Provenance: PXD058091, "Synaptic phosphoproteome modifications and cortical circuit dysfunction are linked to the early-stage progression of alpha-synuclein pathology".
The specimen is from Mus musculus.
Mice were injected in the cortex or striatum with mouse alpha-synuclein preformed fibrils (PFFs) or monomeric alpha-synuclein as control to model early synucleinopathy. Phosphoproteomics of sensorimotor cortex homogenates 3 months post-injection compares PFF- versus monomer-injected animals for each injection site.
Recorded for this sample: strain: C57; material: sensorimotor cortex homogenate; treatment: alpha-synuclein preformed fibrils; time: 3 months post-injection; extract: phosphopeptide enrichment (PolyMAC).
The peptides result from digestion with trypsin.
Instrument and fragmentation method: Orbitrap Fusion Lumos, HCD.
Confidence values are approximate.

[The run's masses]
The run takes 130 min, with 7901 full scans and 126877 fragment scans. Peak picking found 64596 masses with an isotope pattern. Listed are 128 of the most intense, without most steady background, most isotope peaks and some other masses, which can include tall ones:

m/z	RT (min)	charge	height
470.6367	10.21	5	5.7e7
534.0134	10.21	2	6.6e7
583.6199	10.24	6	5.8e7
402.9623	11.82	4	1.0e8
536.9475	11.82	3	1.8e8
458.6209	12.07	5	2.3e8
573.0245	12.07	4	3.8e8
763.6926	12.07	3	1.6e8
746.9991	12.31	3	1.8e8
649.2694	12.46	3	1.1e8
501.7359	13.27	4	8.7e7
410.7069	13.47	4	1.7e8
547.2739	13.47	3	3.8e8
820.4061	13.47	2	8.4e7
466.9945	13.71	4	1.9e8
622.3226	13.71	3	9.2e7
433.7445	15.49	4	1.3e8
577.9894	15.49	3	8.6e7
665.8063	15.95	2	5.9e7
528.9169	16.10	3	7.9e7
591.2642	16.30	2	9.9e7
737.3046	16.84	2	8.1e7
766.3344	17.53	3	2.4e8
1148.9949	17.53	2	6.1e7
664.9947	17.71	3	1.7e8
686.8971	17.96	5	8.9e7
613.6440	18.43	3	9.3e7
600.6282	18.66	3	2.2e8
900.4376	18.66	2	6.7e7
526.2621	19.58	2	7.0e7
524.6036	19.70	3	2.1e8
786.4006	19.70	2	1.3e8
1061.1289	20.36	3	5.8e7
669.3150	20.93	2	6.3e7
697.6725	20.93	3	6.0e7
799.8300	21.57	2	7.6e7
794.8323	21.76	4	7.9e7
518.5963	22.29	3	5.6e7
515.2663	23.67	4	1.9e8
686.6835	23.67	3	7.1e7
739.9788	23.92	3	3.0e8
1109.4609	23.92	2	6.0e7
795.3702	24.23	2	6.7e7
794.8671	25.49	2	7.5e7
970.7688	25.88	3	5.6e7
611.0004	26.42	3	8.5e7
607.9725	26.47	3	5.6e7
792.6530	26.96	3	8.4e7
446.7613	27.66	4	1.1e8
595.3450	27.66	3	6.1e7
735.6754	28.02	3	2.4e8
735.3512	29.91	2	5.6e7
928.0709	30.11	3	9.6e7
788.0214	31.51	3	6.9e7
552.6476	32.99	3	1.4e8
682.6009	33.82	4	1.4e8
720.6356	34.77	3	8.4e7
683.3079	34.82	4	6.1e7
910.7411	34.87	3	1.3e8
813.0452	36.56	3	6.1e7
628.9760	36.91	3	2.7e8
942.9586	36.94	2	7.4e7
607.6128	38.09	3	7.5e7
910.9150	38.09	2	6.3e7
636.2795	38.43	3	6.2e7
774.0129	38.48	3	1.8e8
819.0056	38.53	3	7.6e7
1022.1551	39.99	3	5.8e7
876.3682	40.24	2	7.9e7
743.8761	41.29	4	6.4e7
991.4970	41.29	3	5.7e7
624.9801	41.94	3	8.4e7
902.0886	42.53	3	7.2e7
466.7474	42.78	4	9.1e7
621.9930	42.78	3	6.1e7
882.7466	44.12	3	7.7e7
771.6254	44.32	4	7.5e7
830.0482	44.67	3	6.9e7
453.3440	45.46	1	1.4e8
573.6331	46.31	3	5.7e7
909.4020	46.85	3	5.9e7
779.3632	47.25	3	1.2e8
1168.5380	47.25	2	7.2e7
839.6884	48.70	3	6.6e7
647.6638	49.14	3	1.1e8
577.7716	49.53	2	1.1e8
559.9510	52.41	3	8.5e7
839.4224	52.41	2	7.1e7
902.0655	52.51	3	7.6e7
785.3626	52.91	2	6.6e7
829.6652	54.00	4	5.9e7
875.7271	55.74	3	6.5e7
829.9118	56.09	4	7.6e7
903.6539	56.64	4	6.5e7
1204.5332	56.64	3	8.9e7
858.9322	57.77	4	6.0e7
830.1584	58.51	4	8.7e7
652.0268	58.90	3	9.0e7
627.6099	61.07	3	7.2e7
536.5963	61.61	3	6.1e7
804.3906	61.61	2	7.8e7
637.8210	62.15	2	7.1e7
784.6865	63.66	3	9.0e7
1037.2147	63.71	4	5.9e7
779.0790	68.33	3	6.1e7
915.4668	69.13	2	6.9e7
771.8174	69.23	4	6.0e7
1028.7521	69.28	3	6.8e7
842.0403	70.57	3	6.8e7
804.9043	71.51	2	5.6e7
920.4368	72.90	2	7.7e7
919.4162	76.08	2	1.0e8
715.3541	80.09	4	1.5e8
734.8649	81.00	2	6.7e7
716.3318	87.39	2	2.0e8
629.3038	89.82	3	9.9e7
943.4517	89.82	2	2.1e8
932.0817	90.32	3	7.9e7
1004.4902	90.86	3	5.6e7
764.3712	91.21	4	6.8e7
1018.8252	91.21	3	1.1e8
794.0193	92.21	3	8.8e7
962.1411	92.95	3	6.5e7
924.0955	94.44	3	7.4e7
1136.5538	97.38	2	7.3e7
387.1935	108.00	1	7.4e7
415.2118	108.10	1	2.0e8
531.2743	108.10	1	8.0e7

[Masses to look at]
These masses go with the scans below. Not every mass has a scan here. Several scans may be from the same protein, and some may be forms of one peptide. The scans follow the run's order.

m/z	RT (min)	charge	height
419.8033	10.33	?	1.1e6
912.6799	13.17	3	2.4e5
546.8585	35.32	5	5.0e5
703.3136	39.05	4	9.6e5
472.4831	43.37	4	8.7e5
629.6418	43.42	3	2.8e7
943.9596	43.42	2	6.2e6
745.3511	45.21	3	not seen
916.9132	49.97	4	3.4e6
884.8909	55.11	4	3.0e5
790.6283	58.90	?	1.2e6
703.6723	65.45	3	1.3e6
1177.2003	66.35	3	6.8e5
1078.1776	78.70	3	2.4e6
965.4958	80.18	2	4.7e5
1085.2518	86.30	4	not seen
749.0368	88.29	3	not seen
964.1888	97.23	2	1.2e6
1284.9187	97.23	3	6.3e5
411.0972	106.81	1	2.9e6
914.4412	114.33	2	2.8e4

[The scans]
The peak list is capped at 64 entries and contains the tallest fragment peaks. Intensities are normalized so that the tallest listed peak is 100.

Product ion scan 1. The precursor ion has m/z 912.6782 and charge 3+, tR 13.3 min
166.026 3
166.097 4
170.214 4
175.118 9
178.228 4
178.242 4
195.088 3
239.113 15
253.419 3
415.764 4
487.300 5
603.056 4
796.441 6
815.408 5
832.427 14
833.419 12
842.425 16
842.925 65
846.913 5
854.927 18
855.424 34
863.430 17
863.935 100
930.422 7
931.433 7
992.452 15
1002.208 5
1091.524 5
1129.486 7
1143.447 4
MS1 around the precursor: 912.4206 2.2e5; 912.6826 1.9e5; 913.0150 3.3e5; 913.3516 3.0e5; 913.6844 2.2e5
Peptide call: HTPNTS[Phospho]DNEGS[Phospho]DTEVC[Carbamidomethyl]GSNSPSKR (confidence 25%); alternatively HTPNT[Phospho]SDNEGS[Phospho]DTEVC[Carbamidomethyl]GSNSPSKR (confidence 15%); alternatively HTPNT[Phospho]S[Phospho]DNEGSDTEVC[Carbamidomethyl]GSNSPSKR (confidence 10%); alternatively HTPNTS[Phospho]DNEGSDT[Phospho]EVC[Carbamidomethyl]GSNSPSKR (confidence 10%); alternatively none of these (confidence 40%)
From: PDZ domain-containing protein 8 (Pdzd8, B9EJ80), if the peptide is right
Interpreted peaks (top candidate):
y1	175.118
b2	239.113
y4	487.300
y8-NH3	815.408
y8	832.427
y9	992.452
y10	1091.524

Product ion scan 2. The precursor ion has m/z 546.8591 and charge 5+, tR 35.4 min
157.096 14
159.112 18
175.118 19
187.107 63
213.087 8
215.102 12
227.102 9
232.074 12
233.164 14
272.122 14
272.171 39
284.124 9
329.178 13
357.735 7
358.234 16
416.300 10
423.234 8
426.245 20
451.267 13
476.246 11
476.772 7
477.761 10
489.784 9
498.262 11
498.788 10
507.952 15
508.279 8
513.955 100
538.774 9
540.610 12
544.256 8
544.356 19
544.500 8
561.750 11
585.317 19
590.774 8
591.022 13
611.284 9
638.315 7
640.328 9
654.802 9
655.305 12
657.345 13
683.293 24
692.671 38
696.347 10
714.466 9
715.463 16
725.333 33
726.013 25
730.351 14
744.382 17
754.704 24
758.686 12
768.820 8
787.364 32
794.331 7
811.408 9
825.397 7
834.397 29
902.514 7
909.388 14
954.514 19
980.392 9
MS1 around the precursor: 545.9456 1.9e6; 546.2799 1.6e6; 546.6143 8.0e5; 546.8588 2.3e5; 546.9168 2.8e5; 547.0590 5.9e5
Peptide call: GVDVSVGSQHEDRKDS[Phospho]PISPHFTR (confidence 60%); alternatively GVDVS[Phospho]VGSQHEDRKDSPISPHFTR (confidence 15%); alternatively GVDVSVGS[Phospho]QHEDRKDSPISPHFTR (confidence 10%)
From: Lipopolysaccharide-responsive and beige-like anchor protein (Lrba, Q9ESE1)
Interpreted peaks (top candidate):
b2	157.096
y1	175.118
b3	272.122
y5 2+	329.178
y3	423.234
y8 2+	477.761
y5-NH3	640.328
y5	657.345
y18 3+	725.333
y6	744.382
y20 3+	787.364
b9-H2O	811.408
y8	954.514

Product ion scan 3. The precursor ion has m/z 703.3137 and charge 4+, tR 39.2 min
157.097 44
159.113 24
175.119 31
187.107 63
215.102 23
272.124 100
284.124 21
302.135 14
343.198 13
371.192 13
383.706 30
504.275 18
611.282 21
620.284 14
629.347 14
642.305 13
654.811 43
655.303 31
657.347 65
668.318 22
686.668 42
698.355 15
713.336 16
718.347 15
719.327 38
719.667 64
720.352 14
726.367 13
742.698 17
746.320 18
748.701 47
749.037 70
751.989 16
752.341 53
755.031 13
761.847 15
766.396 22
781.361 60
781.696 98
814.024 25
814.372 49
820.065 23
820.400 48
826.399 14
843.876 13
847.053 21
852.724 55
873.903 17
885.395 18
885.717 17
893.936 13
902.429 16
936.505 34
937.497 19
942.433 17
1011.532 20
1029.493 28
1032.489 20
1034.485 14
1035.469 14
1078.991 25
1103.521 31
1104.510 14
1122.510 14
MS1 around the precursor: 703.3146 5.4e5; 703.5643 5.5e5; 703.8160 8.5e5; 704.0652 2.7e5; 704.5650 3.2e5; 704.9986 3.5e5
Peptide call: GVDVSVGSQHEDRKDS[Phospho]PIS[Phospho]PHFTR (confidence 90%)
From: Lipopolysaccharide-responsive and beige-like anchor protein (Lrba, Q9ESE1)
Interpreted peaks:
b2	157.097
y1	175.119
b3	272.124
int. DVS-H2O	284.124
int. DVS	302.135
a4	343.198
b4	371.192
y5	657.347
y6-H3PO4	726.367
y18 3+	751.989
y20 3+	814.024
y21 3+	847.053
y14-H3PO4 2+	873.903
y22 3+	885.395
y8-H3PO4	936.505
y15-H3PO4 2+	942.433
y8	1034.485
y9-H3PO4	1103.521

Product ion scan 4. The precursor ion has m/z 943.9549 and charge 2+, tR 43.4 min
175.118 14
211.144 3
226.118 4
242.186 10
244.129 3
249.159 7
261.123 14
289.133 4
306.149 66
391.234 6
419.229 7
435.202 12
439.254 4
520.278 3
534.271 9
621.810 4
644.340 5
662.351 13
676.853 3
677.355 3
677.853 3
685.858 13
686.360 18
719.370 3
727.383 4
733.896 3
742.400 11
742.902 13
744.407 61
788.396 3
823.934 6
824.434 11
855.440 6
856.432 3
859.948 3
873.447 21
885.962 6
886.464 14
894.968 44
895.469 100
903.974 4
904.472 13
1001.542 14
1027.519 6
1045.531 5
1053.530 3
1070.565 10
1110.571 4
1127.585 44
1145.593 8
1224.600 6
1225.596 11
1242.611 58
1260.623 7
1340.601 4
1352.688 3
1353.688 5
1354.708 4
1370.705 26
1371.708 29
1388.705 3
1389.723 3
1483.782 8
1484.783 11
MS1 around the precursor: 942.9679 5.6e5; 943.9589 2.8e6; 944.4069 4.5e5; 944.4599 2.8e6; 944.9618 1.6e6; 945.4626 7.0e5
Peptide call: AAYLKDGS[Phospho]KEPIVEMR (confidence 99%)
From: Neural cell adhesion molecule 2 (Ncam2, O35136)
Interpreted peaks:
y1	175.118
int. PI	211.144
int. LK	242.186
int. KD	244.129
y2-NH3	289.133
b3	306.149
a4	391.234
b4	419.229
y3	435.202
int. EPIV	439.254
int. YLKD	520.278
y4	534.271
y11-H3PO4 2+	621.810
b6-H2O	644.340
b6	662.351
y12-H3PO4 2+	685.858
y12-H3PO4 2+ isotope	686.360
b7	719.370
y6-NH3	727.383
b14-H3PO4 2+	742.400
b14-H3PO4 2+ isotope	742.902
y6	744.407
b8-H3PO4	788.396
y14-H3PO4 2+	823.934
y14-H3PO4 2+ isotope	824.434
y7-H2O	855.440
y7-NH3	856.432
y7	873.447
precursor-H3PO4 2+	894.968
y8	1001.542
b10-H3PO4	1045.531
y9-H3PO4	1070.565
y10-H3PO4	1127.585
y11-H3PO4	1242.611
y11	1340.601
y12-H3PO4	1370.705
y12-H3PO4 isotope	1371.708
b14-H3PO4	1483.782
b14-H3PO4 isotope	1484.783

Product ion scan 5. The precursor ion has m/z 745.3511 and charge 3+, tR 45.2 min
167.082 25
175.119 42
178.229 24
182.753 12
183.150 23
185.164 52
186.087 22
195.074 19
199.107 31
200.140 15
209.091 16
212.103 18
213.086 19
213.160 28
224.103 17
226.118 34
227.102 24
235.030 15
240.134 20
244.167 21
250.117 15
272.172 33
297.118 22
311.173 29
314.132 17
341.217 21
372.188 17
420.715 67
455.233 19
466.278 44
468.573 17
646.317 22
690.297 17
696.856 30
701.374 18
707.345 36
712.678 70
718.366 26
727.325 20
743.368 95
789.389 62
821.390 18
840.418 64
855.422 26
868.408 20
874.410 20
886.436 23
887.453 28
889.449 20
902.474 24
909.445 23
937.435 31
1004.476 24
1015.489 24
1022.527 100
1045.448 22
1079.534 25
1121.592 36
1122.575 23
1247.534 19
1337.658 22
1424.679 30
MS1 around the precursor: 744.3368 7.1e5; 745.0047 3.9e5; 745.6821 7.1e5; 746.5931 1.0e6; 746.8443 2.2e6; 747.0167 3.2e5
Peptide call: IVEGQGQSSEVIS[Phospho]PPEEVNR (confidence 99%)
From: Kinesin-like protein KIF1B (Kif1b, Q60575)
Interpreted peaks:
y1	175.119
a2	185.164
int. GQ	186.087
int. PE-CO	199.107
int. PE-H2O	209.091
b2	213.160
int. PE	227.102
y6 2+	372.188
y7 2+	420.715
y5	646.317
y6	743.368
y7	840.418
b9-H2O	868.408
y8-H3PO4	909.445
y9-H3PO4	1022.527
y10-H3PO4	1121.592
y12-H3PO4	1337.658

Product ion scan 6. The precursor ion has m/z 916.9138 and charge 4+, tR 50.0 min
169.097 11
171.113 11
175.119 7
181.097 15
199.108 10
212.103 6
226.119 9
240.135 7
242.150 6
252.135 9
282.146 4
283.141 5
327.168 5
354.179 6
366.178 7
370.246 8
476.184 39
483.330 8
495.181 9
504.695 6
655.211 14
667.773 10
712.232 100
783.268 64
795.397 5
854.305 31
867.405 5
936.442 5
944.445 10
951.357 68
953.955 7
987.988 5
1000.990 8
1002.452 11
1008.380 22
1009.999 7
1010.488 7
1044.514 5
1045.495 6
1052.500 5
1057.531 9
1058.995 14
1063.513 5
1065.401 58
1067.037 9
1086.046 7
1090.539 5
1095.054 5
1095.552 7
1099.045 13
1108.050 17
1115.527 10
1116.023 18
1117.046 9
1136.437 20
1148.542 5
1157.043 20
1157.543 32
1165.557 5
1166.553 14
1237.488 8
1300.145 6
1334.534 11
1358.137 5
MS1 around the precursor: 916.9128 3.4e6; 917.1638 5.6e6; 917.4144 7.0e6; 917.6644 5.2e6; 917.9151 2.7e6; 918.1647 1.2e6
Peptide call: KLQLGTS[Phospho]QEGQGQTGSHGELLTPTAGGPAAGC[Carbamidomethyl]C[Carbamidomethyl]C[Carbamidomethyl]R (confidence 40%); alternatively KLQLGT[Phospho]SQEGQGQTGSHGELLTPTAGGPAAGC[Carbamidomethyl]C[Carbamidomethyl]C[Carbamidomethyl]R (confidence 35%); alternatively KLQLGTSQEGQGQTGS[Phospho]HGELLTPTAGGPAAGC[Carbamidomethyl]C[Carbamidomethyl]C[Carbamidomethyl]R (confidence 10%); alternatively KLQLGTSQEGQGQT[Phospho]GSHGELLTPTAGGPAAGC[Carbamidomethyl]C[Carbamidomethyl]C[Carbamidomethyl]R (confidence 10%)
From: Calcium/calmodulin-dependent protein kinase type 1 (Camk1, Q91YS8)
Interpreted peaks (top candidate):
int. PA	169.097
int. LG	171.113
y1	175.119
int. TP-H2O	181.097
int. TP	199.108
int. GGP	212.103
int. GPA	226.119
int. PAA	240.135
int. LQ	242.150
int. AGGP	283.141
int. PTAG	327.168
b3	370.246
y8 2+	476.184
b4	483.330
y3	495.181
y9 2+	504.695
y4	655.211
y13 2+	667.773
y5	712.232
y6	783.268
y7	854.305
b25 3+	867.405
b8	936.442
y8	951.357
b19 2+	1002.452
y9	1008.380
b20-H3PO4 2+	1009.999
b20 2+	1058.995
y10	1065.401
b21 2+	1115.527
b21 2+ isotope	1116.023
y11	1136.437
b22-H2O 2+	1157.043
b22-NH3 2+	1157.543
y12	1237.488
y13	1334.534

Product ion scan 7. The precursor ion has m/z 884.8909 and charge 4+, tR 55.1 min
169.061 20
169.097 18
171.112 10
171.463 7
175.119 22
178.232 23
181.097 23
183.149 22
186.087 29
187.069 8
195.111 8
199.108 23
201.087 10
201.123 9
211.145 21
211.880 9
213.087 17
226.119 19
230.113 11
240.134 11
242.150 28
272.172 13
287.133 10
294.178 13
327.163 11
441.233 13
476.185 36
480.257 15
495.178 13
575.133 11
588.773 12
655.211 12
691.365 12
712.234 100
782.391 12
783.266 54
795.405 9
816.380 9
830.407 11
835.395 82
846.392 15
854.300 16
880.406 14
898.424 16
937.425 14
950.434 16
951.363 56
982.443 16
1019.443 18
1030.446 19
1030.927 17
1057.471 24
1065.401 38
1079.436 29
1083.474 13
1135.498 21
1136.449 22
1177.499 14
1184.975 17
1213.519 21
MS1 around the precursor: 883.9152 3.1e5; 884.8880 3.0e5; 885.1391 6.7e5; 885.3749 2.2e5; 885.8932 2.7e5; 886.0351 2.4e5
Peptide call: LQLGTSQEGQGQTGSHGELLT[Phospho]PTAGGPAAGC[Carbamidomethyl]C[Carbamidomethyl]C[Carbamidomethyl]R (confidence 35%); alternatively LQLGTS[Phospho]QEGQGQTGSHGELLTPTAGGPAAGC[Carbamidomethyl]C[Carbamidomethyl]C[Carbamidomethyl]R (confidence 20%); alternatively LQLGT[Phospho]SQEGQGQTGSHGELLTPTAGGPAAGC[Carbamidomethyl]C[Carbamidomethyl]C[Carbamidomethyl]R (confidence 10%); alternatively LQLGTSQEGQGQTGS[Phospho]HGELLTPTAGGPAAGC[Carbamidomethyl]C[Carbamidomethyl]C[Carbamidomethyl]R (confidence 10%); alternatively none of these (confidence 25%)
From: Calcium/calmodulin-dependent protein kinase type 1 (Camk1, Q91YS8), if the peptide is right
Interpreted peaks (top candidate):
y1	175.119
int. AGG	186.087
int. GPA	226.119
int. TAG	230.113
int. PAA	240.134
b2	242.150
int. GQT	287.133
y8 2+	476.185
y3	495.178
y4	655.211
y5	712.234
y6	783.266
y7	854.300
b18 2+	898.424
y8	951.363
y10	1065.401
y11	1136.449

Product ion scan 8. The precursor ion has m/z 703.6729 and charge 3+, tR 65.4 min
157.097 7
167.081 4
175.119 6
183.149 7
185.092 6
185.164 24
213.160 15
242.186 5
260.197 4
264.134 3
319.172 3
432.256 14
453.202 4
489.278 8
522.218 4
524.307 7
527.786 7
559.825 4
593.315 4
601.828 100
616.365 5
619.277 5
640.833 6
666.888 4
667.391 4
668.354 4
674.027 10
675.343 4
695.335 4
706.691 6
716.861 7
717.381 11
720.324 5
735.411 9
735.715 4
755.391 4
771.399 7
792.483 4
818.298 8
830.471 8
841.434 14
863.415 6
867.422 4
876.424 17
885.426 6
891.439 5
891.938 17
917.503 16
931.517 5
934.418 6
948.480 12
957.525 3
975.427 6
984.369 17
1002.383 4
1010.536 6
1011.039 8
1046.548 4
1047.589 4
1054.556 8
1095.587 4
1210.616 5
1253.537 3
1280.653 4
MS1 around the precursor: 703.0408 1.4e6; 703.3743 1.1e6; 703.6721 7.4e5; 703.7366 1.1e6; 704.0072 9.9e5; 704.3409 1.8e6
Peptide call: LKGFDTS[Phospho]PEHSLDLGISGR (confidence 98%)
From: E1A-binding protein p400 (Ep400, Q8CHI8)
Interpreted peaks:
y1	175.119
b2	242.186
y3	319.172
y4	432.256
y5	489.278
y10 2+	527.786
y12 2+	640.833
y13-H3PO4 2+	675.343
y7	717.381
y8	830.471
y17-H3PO4 2+	885.426
y9	917.503
y17 2+	934.418
y10	1054.556
y12	1280.653

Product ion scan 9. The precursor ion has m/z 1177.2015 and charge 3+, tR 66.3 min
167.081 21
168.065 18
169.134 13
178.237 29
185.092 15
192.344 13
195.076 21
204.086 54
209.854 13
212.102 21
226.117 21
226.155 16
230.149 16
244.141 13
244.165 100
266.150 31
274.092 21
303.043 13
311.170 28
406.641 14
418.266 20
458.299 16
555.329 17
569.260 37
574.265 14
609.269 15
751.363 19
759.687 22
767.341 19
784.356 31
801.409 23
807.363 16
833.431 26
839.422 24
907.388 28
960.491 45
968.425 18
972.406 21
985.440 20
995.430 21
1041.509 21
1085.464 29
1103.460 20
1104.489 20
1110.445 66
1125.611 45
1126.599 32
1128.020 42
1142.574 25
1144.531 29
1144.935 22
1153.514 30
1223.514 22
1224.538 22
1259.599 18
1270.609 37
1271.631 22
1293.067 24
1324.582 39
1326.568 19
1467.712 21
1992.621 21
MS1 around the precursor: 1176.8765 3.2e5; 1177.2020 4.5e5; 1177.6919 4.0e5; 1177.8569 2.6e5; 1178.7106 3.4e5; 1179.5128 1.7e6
Peptide call: GHREEEQEDLTKDMDEPS[Phospho]PVPNVEEVTLPK at M+2 (confidence 85%); alternatively GHREEEQEDLTKDMDEPS[Phospho]PVPN[Deamidated]VEEVTLPK at M+1 (confidence 5%)
From: SWI/SNF complex subunit SMARCC2 (Smarcc2, Q6PDG5)
Interpreted peaks (top candidate):
y2-H2O	226.155
y2	244.165
int. VPN	311.170
y4	458.299
int. PNVEE	569.260
b5	609.269
b13 2+	784.356
b15 2+	907.388
b8	995.430
b19-H3PO4 2+	1103.460
b9	1110.445
y10	1125.611
y20-NH3 2+	1144.531
b10	1223.514
b11	1324.582

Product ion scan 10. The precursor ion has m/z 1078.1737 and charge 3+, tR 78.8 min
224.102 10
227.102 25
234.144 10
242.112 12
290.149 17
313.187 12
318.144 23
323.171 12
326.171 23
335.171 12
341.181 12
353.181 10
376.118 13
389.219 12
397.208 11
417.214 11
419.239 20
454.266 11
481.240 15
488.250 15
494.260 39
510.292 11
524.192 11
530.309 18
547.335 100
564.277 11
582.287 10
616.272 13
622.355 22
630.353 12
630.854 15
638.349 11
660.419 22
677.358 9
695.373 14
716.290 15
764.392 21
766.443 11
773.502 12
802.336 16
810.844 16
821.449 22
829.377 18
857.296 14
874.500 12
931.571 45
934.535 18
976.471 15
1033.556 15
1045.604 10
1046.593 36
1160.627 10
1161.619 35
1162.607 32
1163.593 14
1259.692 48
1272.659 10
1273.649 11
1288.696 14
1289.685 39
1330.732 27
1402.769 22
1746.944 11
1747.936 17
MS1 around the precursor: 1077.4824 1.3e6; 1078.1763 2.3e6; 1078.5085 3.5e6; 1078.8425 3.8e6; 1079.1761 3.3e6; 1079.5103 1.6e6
Peptide call: MEDPGSVLSTAC[Carbamidomethyl]GT[Phospho]PGYVAPEVLAQKPYSK (confidence 70%); alternatively MEDPGSVLS[Phospho]TAC[Carbamidomethyl]GTPGYVAPEVLAQKPYSK (confidence 10%); alternatively MEDPGSVLST[Phospho]AC[Carbamidomethyl]GTPGYVAPEVLAQKPYSK (confidence 5%)
From: Calcium/calmodulin-dependent protein kinase type 1 (Camk1, Q91YS8)
Interpreted peaks (top candidate):
int. PGS-H2O	224.102
y2	234.144
int. PGS	242.112
int. LAQ	313.187
int. PGY	318.144
int. PEV	326.171
int. PGSV	341.181
b3	376.118
int. KPY	389.219
y3	397.208
int. PGYV	417.214
int. PGSVL	454.266
int. PGYVA	488.250
y4	494.260
int. PEVLA	510.292
y5	622.355
y11 2+	630.353
y11 2+ isotope	630.854
int. PEVLAQ	638.349
b7	716.290
y7	821.449
b8	829.377
y8	934.535
y11	1259.692
y12	1330.732
y16	1746.944
y16 isotope	1747.936

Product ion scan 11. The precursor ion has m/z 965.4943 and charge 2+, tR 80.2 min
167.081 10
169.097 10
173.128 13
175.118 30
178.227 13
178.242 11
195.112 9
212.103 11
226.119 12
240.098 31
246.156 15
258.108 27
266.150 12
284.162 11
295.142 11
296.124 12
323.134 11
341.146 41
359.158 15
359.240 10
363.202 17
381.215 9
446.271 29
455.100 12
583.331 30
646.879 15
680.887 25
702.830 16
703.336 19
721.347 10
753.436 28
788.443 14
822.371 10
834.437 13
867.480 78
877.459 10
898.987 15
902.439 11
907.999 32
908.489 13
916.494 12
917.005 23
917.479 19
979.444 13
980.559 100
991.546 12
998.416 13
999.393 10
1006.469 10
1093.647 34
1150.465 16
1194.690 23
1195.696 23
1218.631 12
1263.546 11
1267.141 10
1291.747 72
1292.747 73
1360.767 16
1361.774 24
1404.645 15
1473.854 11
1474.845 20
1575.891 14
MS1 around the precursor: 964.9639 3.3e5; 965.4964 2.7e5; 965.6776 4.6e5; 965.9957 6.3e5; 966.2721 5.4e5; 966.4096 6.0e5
Peptide call: EQTLS[Phospho]PTIINGLHSIAR (confidence 99%)
From: Protein transport protein Sec31A (Sec31a, Q3UPL0)
Interpreted peaks:
y1	175.118
b2-H2O	240.098
y2	246.156
b2	258.108
b3-H2O	341.146
b3	359.158
y3	359.240
y4	446.271
y5	583.331
y13-H3PO4 2+	680.887
y7	753.436
y8	867.480
y9	980.559
y10	1093.647
y11	1194.690
y11 isotope	1195.696
y12	1291.747
y12 isotope	1292.747
y13-H3PO4	1360.767
y13-H3PO4 isotope	1361.774
y14-H3PO4	1473.854

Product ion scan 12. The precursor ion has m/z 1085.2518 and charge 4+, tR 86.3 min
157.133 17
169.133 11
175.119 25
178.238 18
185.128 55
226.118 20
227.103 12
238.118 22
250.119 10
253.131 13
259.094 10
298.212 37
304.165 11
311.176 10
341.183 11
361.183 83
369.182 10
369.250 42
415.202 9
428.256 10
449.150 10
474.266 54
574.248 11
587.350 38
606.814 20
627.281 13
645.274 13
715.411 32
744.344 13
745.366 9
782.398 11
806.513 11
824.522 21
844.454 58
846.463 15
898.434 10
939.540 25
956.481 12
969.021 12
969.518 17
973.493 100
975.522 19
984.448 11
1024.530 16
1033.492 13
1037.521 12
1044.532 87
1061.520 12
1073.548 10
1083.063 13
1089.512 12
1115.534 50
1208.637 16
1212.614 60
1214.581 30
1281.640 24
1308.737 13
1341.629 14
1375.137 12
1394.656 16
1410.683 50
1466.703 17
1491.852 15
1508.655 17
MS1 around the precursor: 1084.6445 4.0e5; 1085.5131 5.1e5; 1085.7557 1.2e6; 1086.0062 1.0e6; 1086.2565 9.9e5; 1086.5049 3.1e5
Peptide call: IALALNKVDGPDVALKDS[Phospho]DQVAQSDGEES[Phospho]PAAEEQLLGER (confidence 45%); alternatively IALALNKVDGPDVALKDSDQVAQS[Phospho]DGEES[Phospho]PAAEEQLLGER (confidence 45%)
From: Protein transport protein Sec31A (Sec31a, Q3UPL0)
Interpreted peaks (top candidate):
a2	157.133
y1	175.119
b2	185.128
int. EE	259.094
b3	298.212
y2	304.165
y3	361.183
b4	369.250
y4	474.266
y5	587.350
y11 2+	606.814
y6	715.411
b8-NH3	806.513
y7	844.454
y8	973.493
y9	1044.532
y11	1212.614
y12-H3PO4	1281.640
y13-H3PO4	1410.683
y13	1508.655

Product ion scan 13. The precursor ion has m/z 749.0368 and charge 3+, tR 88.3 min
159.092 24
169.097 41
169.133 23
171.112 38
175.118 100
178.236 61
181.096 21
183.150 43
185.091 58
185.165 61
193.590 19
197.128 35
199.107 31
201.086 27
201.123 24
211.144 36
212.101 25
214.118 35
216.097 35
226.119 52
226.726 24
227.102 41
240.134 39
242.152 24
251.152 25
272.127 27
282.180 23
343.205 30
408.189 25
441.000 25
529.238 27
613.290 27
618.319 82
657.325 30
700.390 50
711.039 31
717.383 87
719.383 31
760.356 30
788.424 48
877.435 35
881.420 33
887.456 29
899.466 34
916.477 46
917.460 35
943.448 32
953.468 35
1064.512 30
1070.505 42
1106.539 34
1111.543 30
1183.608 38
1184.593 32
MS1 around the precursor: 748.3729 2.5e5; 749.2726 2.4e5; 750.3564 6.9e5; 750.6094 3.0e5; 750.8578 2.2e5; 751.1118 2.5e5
Peptide call: unidentified

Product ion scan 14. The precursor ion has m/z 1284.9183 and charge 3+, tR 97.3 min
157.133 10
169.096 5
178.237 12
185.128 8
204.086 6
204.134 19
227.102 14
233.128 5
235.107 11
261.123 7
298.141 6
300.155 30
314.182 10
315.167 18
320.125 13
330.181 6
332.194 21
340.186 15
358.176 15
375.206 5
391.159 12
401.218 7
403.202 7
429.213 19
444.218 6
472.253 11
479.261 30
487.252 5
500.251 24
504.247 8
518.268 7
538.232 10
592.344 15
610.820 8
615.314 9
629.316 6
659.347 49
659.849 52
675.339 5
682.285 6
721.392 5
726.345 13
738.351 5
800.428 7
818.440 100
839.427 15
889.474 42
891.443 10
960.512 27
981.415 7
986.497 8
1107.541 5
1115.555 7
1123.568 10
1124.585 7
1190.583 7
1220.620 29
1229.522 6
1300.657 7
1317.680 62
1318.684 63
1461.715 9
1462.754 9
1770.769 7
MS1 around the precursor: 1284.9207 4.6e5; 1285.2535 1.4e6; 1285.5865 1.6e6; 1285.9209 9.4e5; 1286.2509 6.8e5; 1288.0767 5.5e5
Peptide call: IADFGFSNEFTFGNKLDT[Phospho]FC[Carbamidomethyl]GSPPYAAPELFQGK (confidence 40%); alternatively IADFGFSNEFT[Phospho]FGNKLDTFC[Carbamidomethyl]GSPPYAAPELFQGK (confidence 30%); alternatively IADFGFSNEFTFGNKLDTFC[Carbamidomethyl]GS[Phospho]PPYAAPELFQGK (confidence 25%)
From: Serine/threonine-protein kinase MARK2 (Mark2, Q05512)
Interpreted peaks (top candidate):
a2	157.133
int. AP	169.096
b2	185.128
y2	204.134
int. PE	227.102
int. PY-CO	233.128
int. FS	235.107
int. PY	261.123
int. APE	298.141
b3	300.155
y3-H2O	314.182
y3-NH3	315.167
int. DFG	320.125
y3	332.194
int. PEL	340.186
int. PPY	358.176
int. NEF	391.159
y7-NH3 2+	401.218
b4-H2O	429.213
y9-NH3 2+	472.253
y4	479.261
int. PELF	487.252
int. PPYAA	500.251
b5	504.247
y5	592.344
y11 2+	610.820
int. PELFQ	615.314
y12 2+	659.347
y12 2+ isotope	659.849
y6	721.392
b7	738.351
y7-H2O	800.428
y7	818.440
y8	889.474
y9	960.512
b9	981.415
y10	1123.568
y11	1220.620
y12-NH3	1300.657
y12	1317.680
y12 isotope	1318.684
y14	1461.715

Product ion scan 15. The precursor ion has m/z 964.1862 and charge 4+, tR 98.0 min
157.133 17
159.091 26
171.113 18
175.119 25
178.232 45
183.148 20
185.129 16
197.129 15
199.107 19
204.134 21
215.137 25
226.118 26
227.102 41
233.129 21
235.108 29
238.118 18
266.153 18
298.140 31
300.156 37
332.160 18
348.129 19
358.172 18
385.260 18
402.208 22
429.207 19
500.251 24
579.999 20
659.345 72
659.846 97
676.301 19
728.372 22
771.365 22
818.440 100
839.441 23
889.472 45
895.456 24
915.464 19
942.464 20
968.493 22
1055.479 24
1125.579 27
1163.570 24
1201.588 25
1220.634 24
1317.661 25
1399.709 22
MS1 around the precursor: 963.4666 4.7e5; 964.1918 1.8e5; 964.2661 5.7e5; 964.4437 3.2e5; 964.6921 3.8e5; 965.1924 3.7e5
Peptide call: IADFGFSNEFTFGNKLDTFC[Carbamidomethyl]GS[Phospho]PPYAAPELFQGK at M+1 (confidence 20%); alternatively IADFGFS[Phospho]NEFTFGNKLDTFC[Carbamidomethyl]GSPPYAAPELFQGK at M+1 (confidence 10%); alternatively IADFGFSN[Deamidated]EFTFGNKLDTFC[Carbamidomethyl]GS[Phospho]PPYAAPELFQGK (confidence 10%); alternatively IADFGFSNEFTFGN[Deamidated]KLDTFC[Carbamidomethyl]GS[Phospho]PPYAAPELFQGK (confidence 10%); alternatively none of these (confidence 50%)
From: Serine/threonine-protein kinase MARK2 (Mark2, Q05512), if the peptide is right
Interpreted peaks (top candidate):
a2	157.133
b2	185.129
y2	204.134
int. APE	298.140
b3	300.156
int. PYA	332.160
b4-H2O	429.207
int. PPYAA	500.251
y12 2+	659.345
y12 2+ isotope	659.846
y14 2+	771.365
y7	818.440
y8	889.472
y11	1220.634
y12	1317.661

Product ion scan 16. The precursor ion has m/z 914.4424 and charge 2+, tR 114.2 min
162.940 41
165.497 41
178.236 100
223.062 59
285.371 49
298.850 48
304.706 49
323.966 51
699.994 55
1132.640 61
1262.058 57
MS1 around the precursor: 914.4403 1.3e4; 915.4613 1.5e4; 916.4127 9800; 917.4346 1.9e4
Peptide call: MLYHARC[Carbamidomethyl]S[Phospho]NITIIR (confidence 30%); alternatively MLY[Phospho]HARC[Carbamidomethyl]SNITIIR (confidence 15%); alternatively MLYHARC[Carbamidomethyl]SNIT[Phospho]IIR (confidence 15%); alternatively none of these (confidence 40%)
From: Uridine phosphorylase 1 (Upp1, P52624), if the peptide is right
Interpreted peaks (top candidate): no assignments

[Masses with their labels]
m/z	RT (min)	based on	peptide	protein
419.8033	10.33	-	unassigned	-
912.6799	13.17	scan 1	HTPNTS[Phospho]DNEGS[Phospho]DTEVC[Carbamidomethyl]GSNSPSKR (only a guess)	Pdzd8, if the peptide is right
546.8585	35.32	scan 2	GVDVSVGSQHEDRKDS[Phospho]PISPHFTR (site uncertain)	Lrba
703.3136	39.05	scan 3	GVDVSVGSQHEDRKDS[Phospho]PIS[Phospho]PHFTR	Lrba
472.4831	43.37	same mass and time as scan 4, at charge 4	AAYLKDGS[Phospho]KEPIVEMR	Ncam2
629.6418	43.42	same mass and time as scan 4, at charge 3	AAYLKDGS[Phospho]KEPIVEMR	Ncam2
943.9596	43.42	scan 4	AAYLKDGS[Phospho]KEPIVEMR	Ncam2
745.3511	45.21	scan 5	IVEGQGQSSEVIS[Phospho]PPEEVNR	Kif1b
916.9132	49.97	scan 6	KLQLGTS[Phospho]QEGQGQTGSHGELLTPTAGGPAAGC[Carbamidomethyl]C[Carbamidomethyl]C[Carbamidomethyl]R (site uncertain)	Camk1
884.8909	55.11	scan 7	LQLGTSQEGQGQTGSHGELLT[Phospho]PTAGGPAAGC[Carbamidomethyl]C[Carbamidomethyl]C[Carbamidomethyl]R (only a guess)	Camk1, if the peptide is right
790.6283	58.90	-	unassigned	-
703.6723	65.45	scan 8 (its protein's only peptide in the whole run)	LKGFDTS[Phospho]PEHSLDLGISGR	Ep400 (rests on one peptide)
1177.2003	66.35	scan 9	GHREEEQEDLTKDMDEPS[Phospho]PVPNVEEVTLPK at M+2	Smarcc2
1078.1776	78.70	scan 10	MEDPGSVLSTAC[Carbamidomethyl]GT[Phospho]PGYVAPEVLAQKPYSK (site uncertain)	Camk1
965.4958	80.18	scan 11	EQTLS[Phospho]PTIINGLHSIAR	Sec31a
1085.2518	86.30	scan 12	IALALNKVDGPDVALKDS[Phospho]DQVAQSDGEES[Phospho]PAAEEQLLGER (site uncertain)	Sec31a
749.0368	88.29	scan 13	unassigned	-
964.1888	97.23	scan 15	IADFGFSNEFTFGNKLDTFC[Carbamidomethyl]GS[Phospho]PPYAAPELFQGK at M+1 (only a guess)	Mark2, if the peptide is right
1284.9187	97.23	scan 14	IADFGFSNEFTFGNKLDT[Phospho]FC[Carbamidomethyl]GSPPYAAPELFQGK (site uncertain)	Mark2
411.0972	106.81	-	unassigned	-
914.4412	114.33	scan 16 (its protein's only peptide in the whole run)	MLYHARC[Carbamidomethyl]S[Phospho]NITIIR (only a guess)	Upp1, if the peptide is right (rests on one peptide)

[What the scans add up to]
- Scans 6 and 10: 2 peptides of Calcium/calmodulin-dependent protein kinase type 1 (Camk1, Q91YS8). These scans cover residues 168-197 and 318-352 of its 374 residues. Scan 7 may belong here too.
- Scans 11 and 12: 2 peptides of Protein transport protein Sec31A (Sec31a, Q3UPL0). These scans cover residues 503-542 and 1169-1185 of its 1230 residues.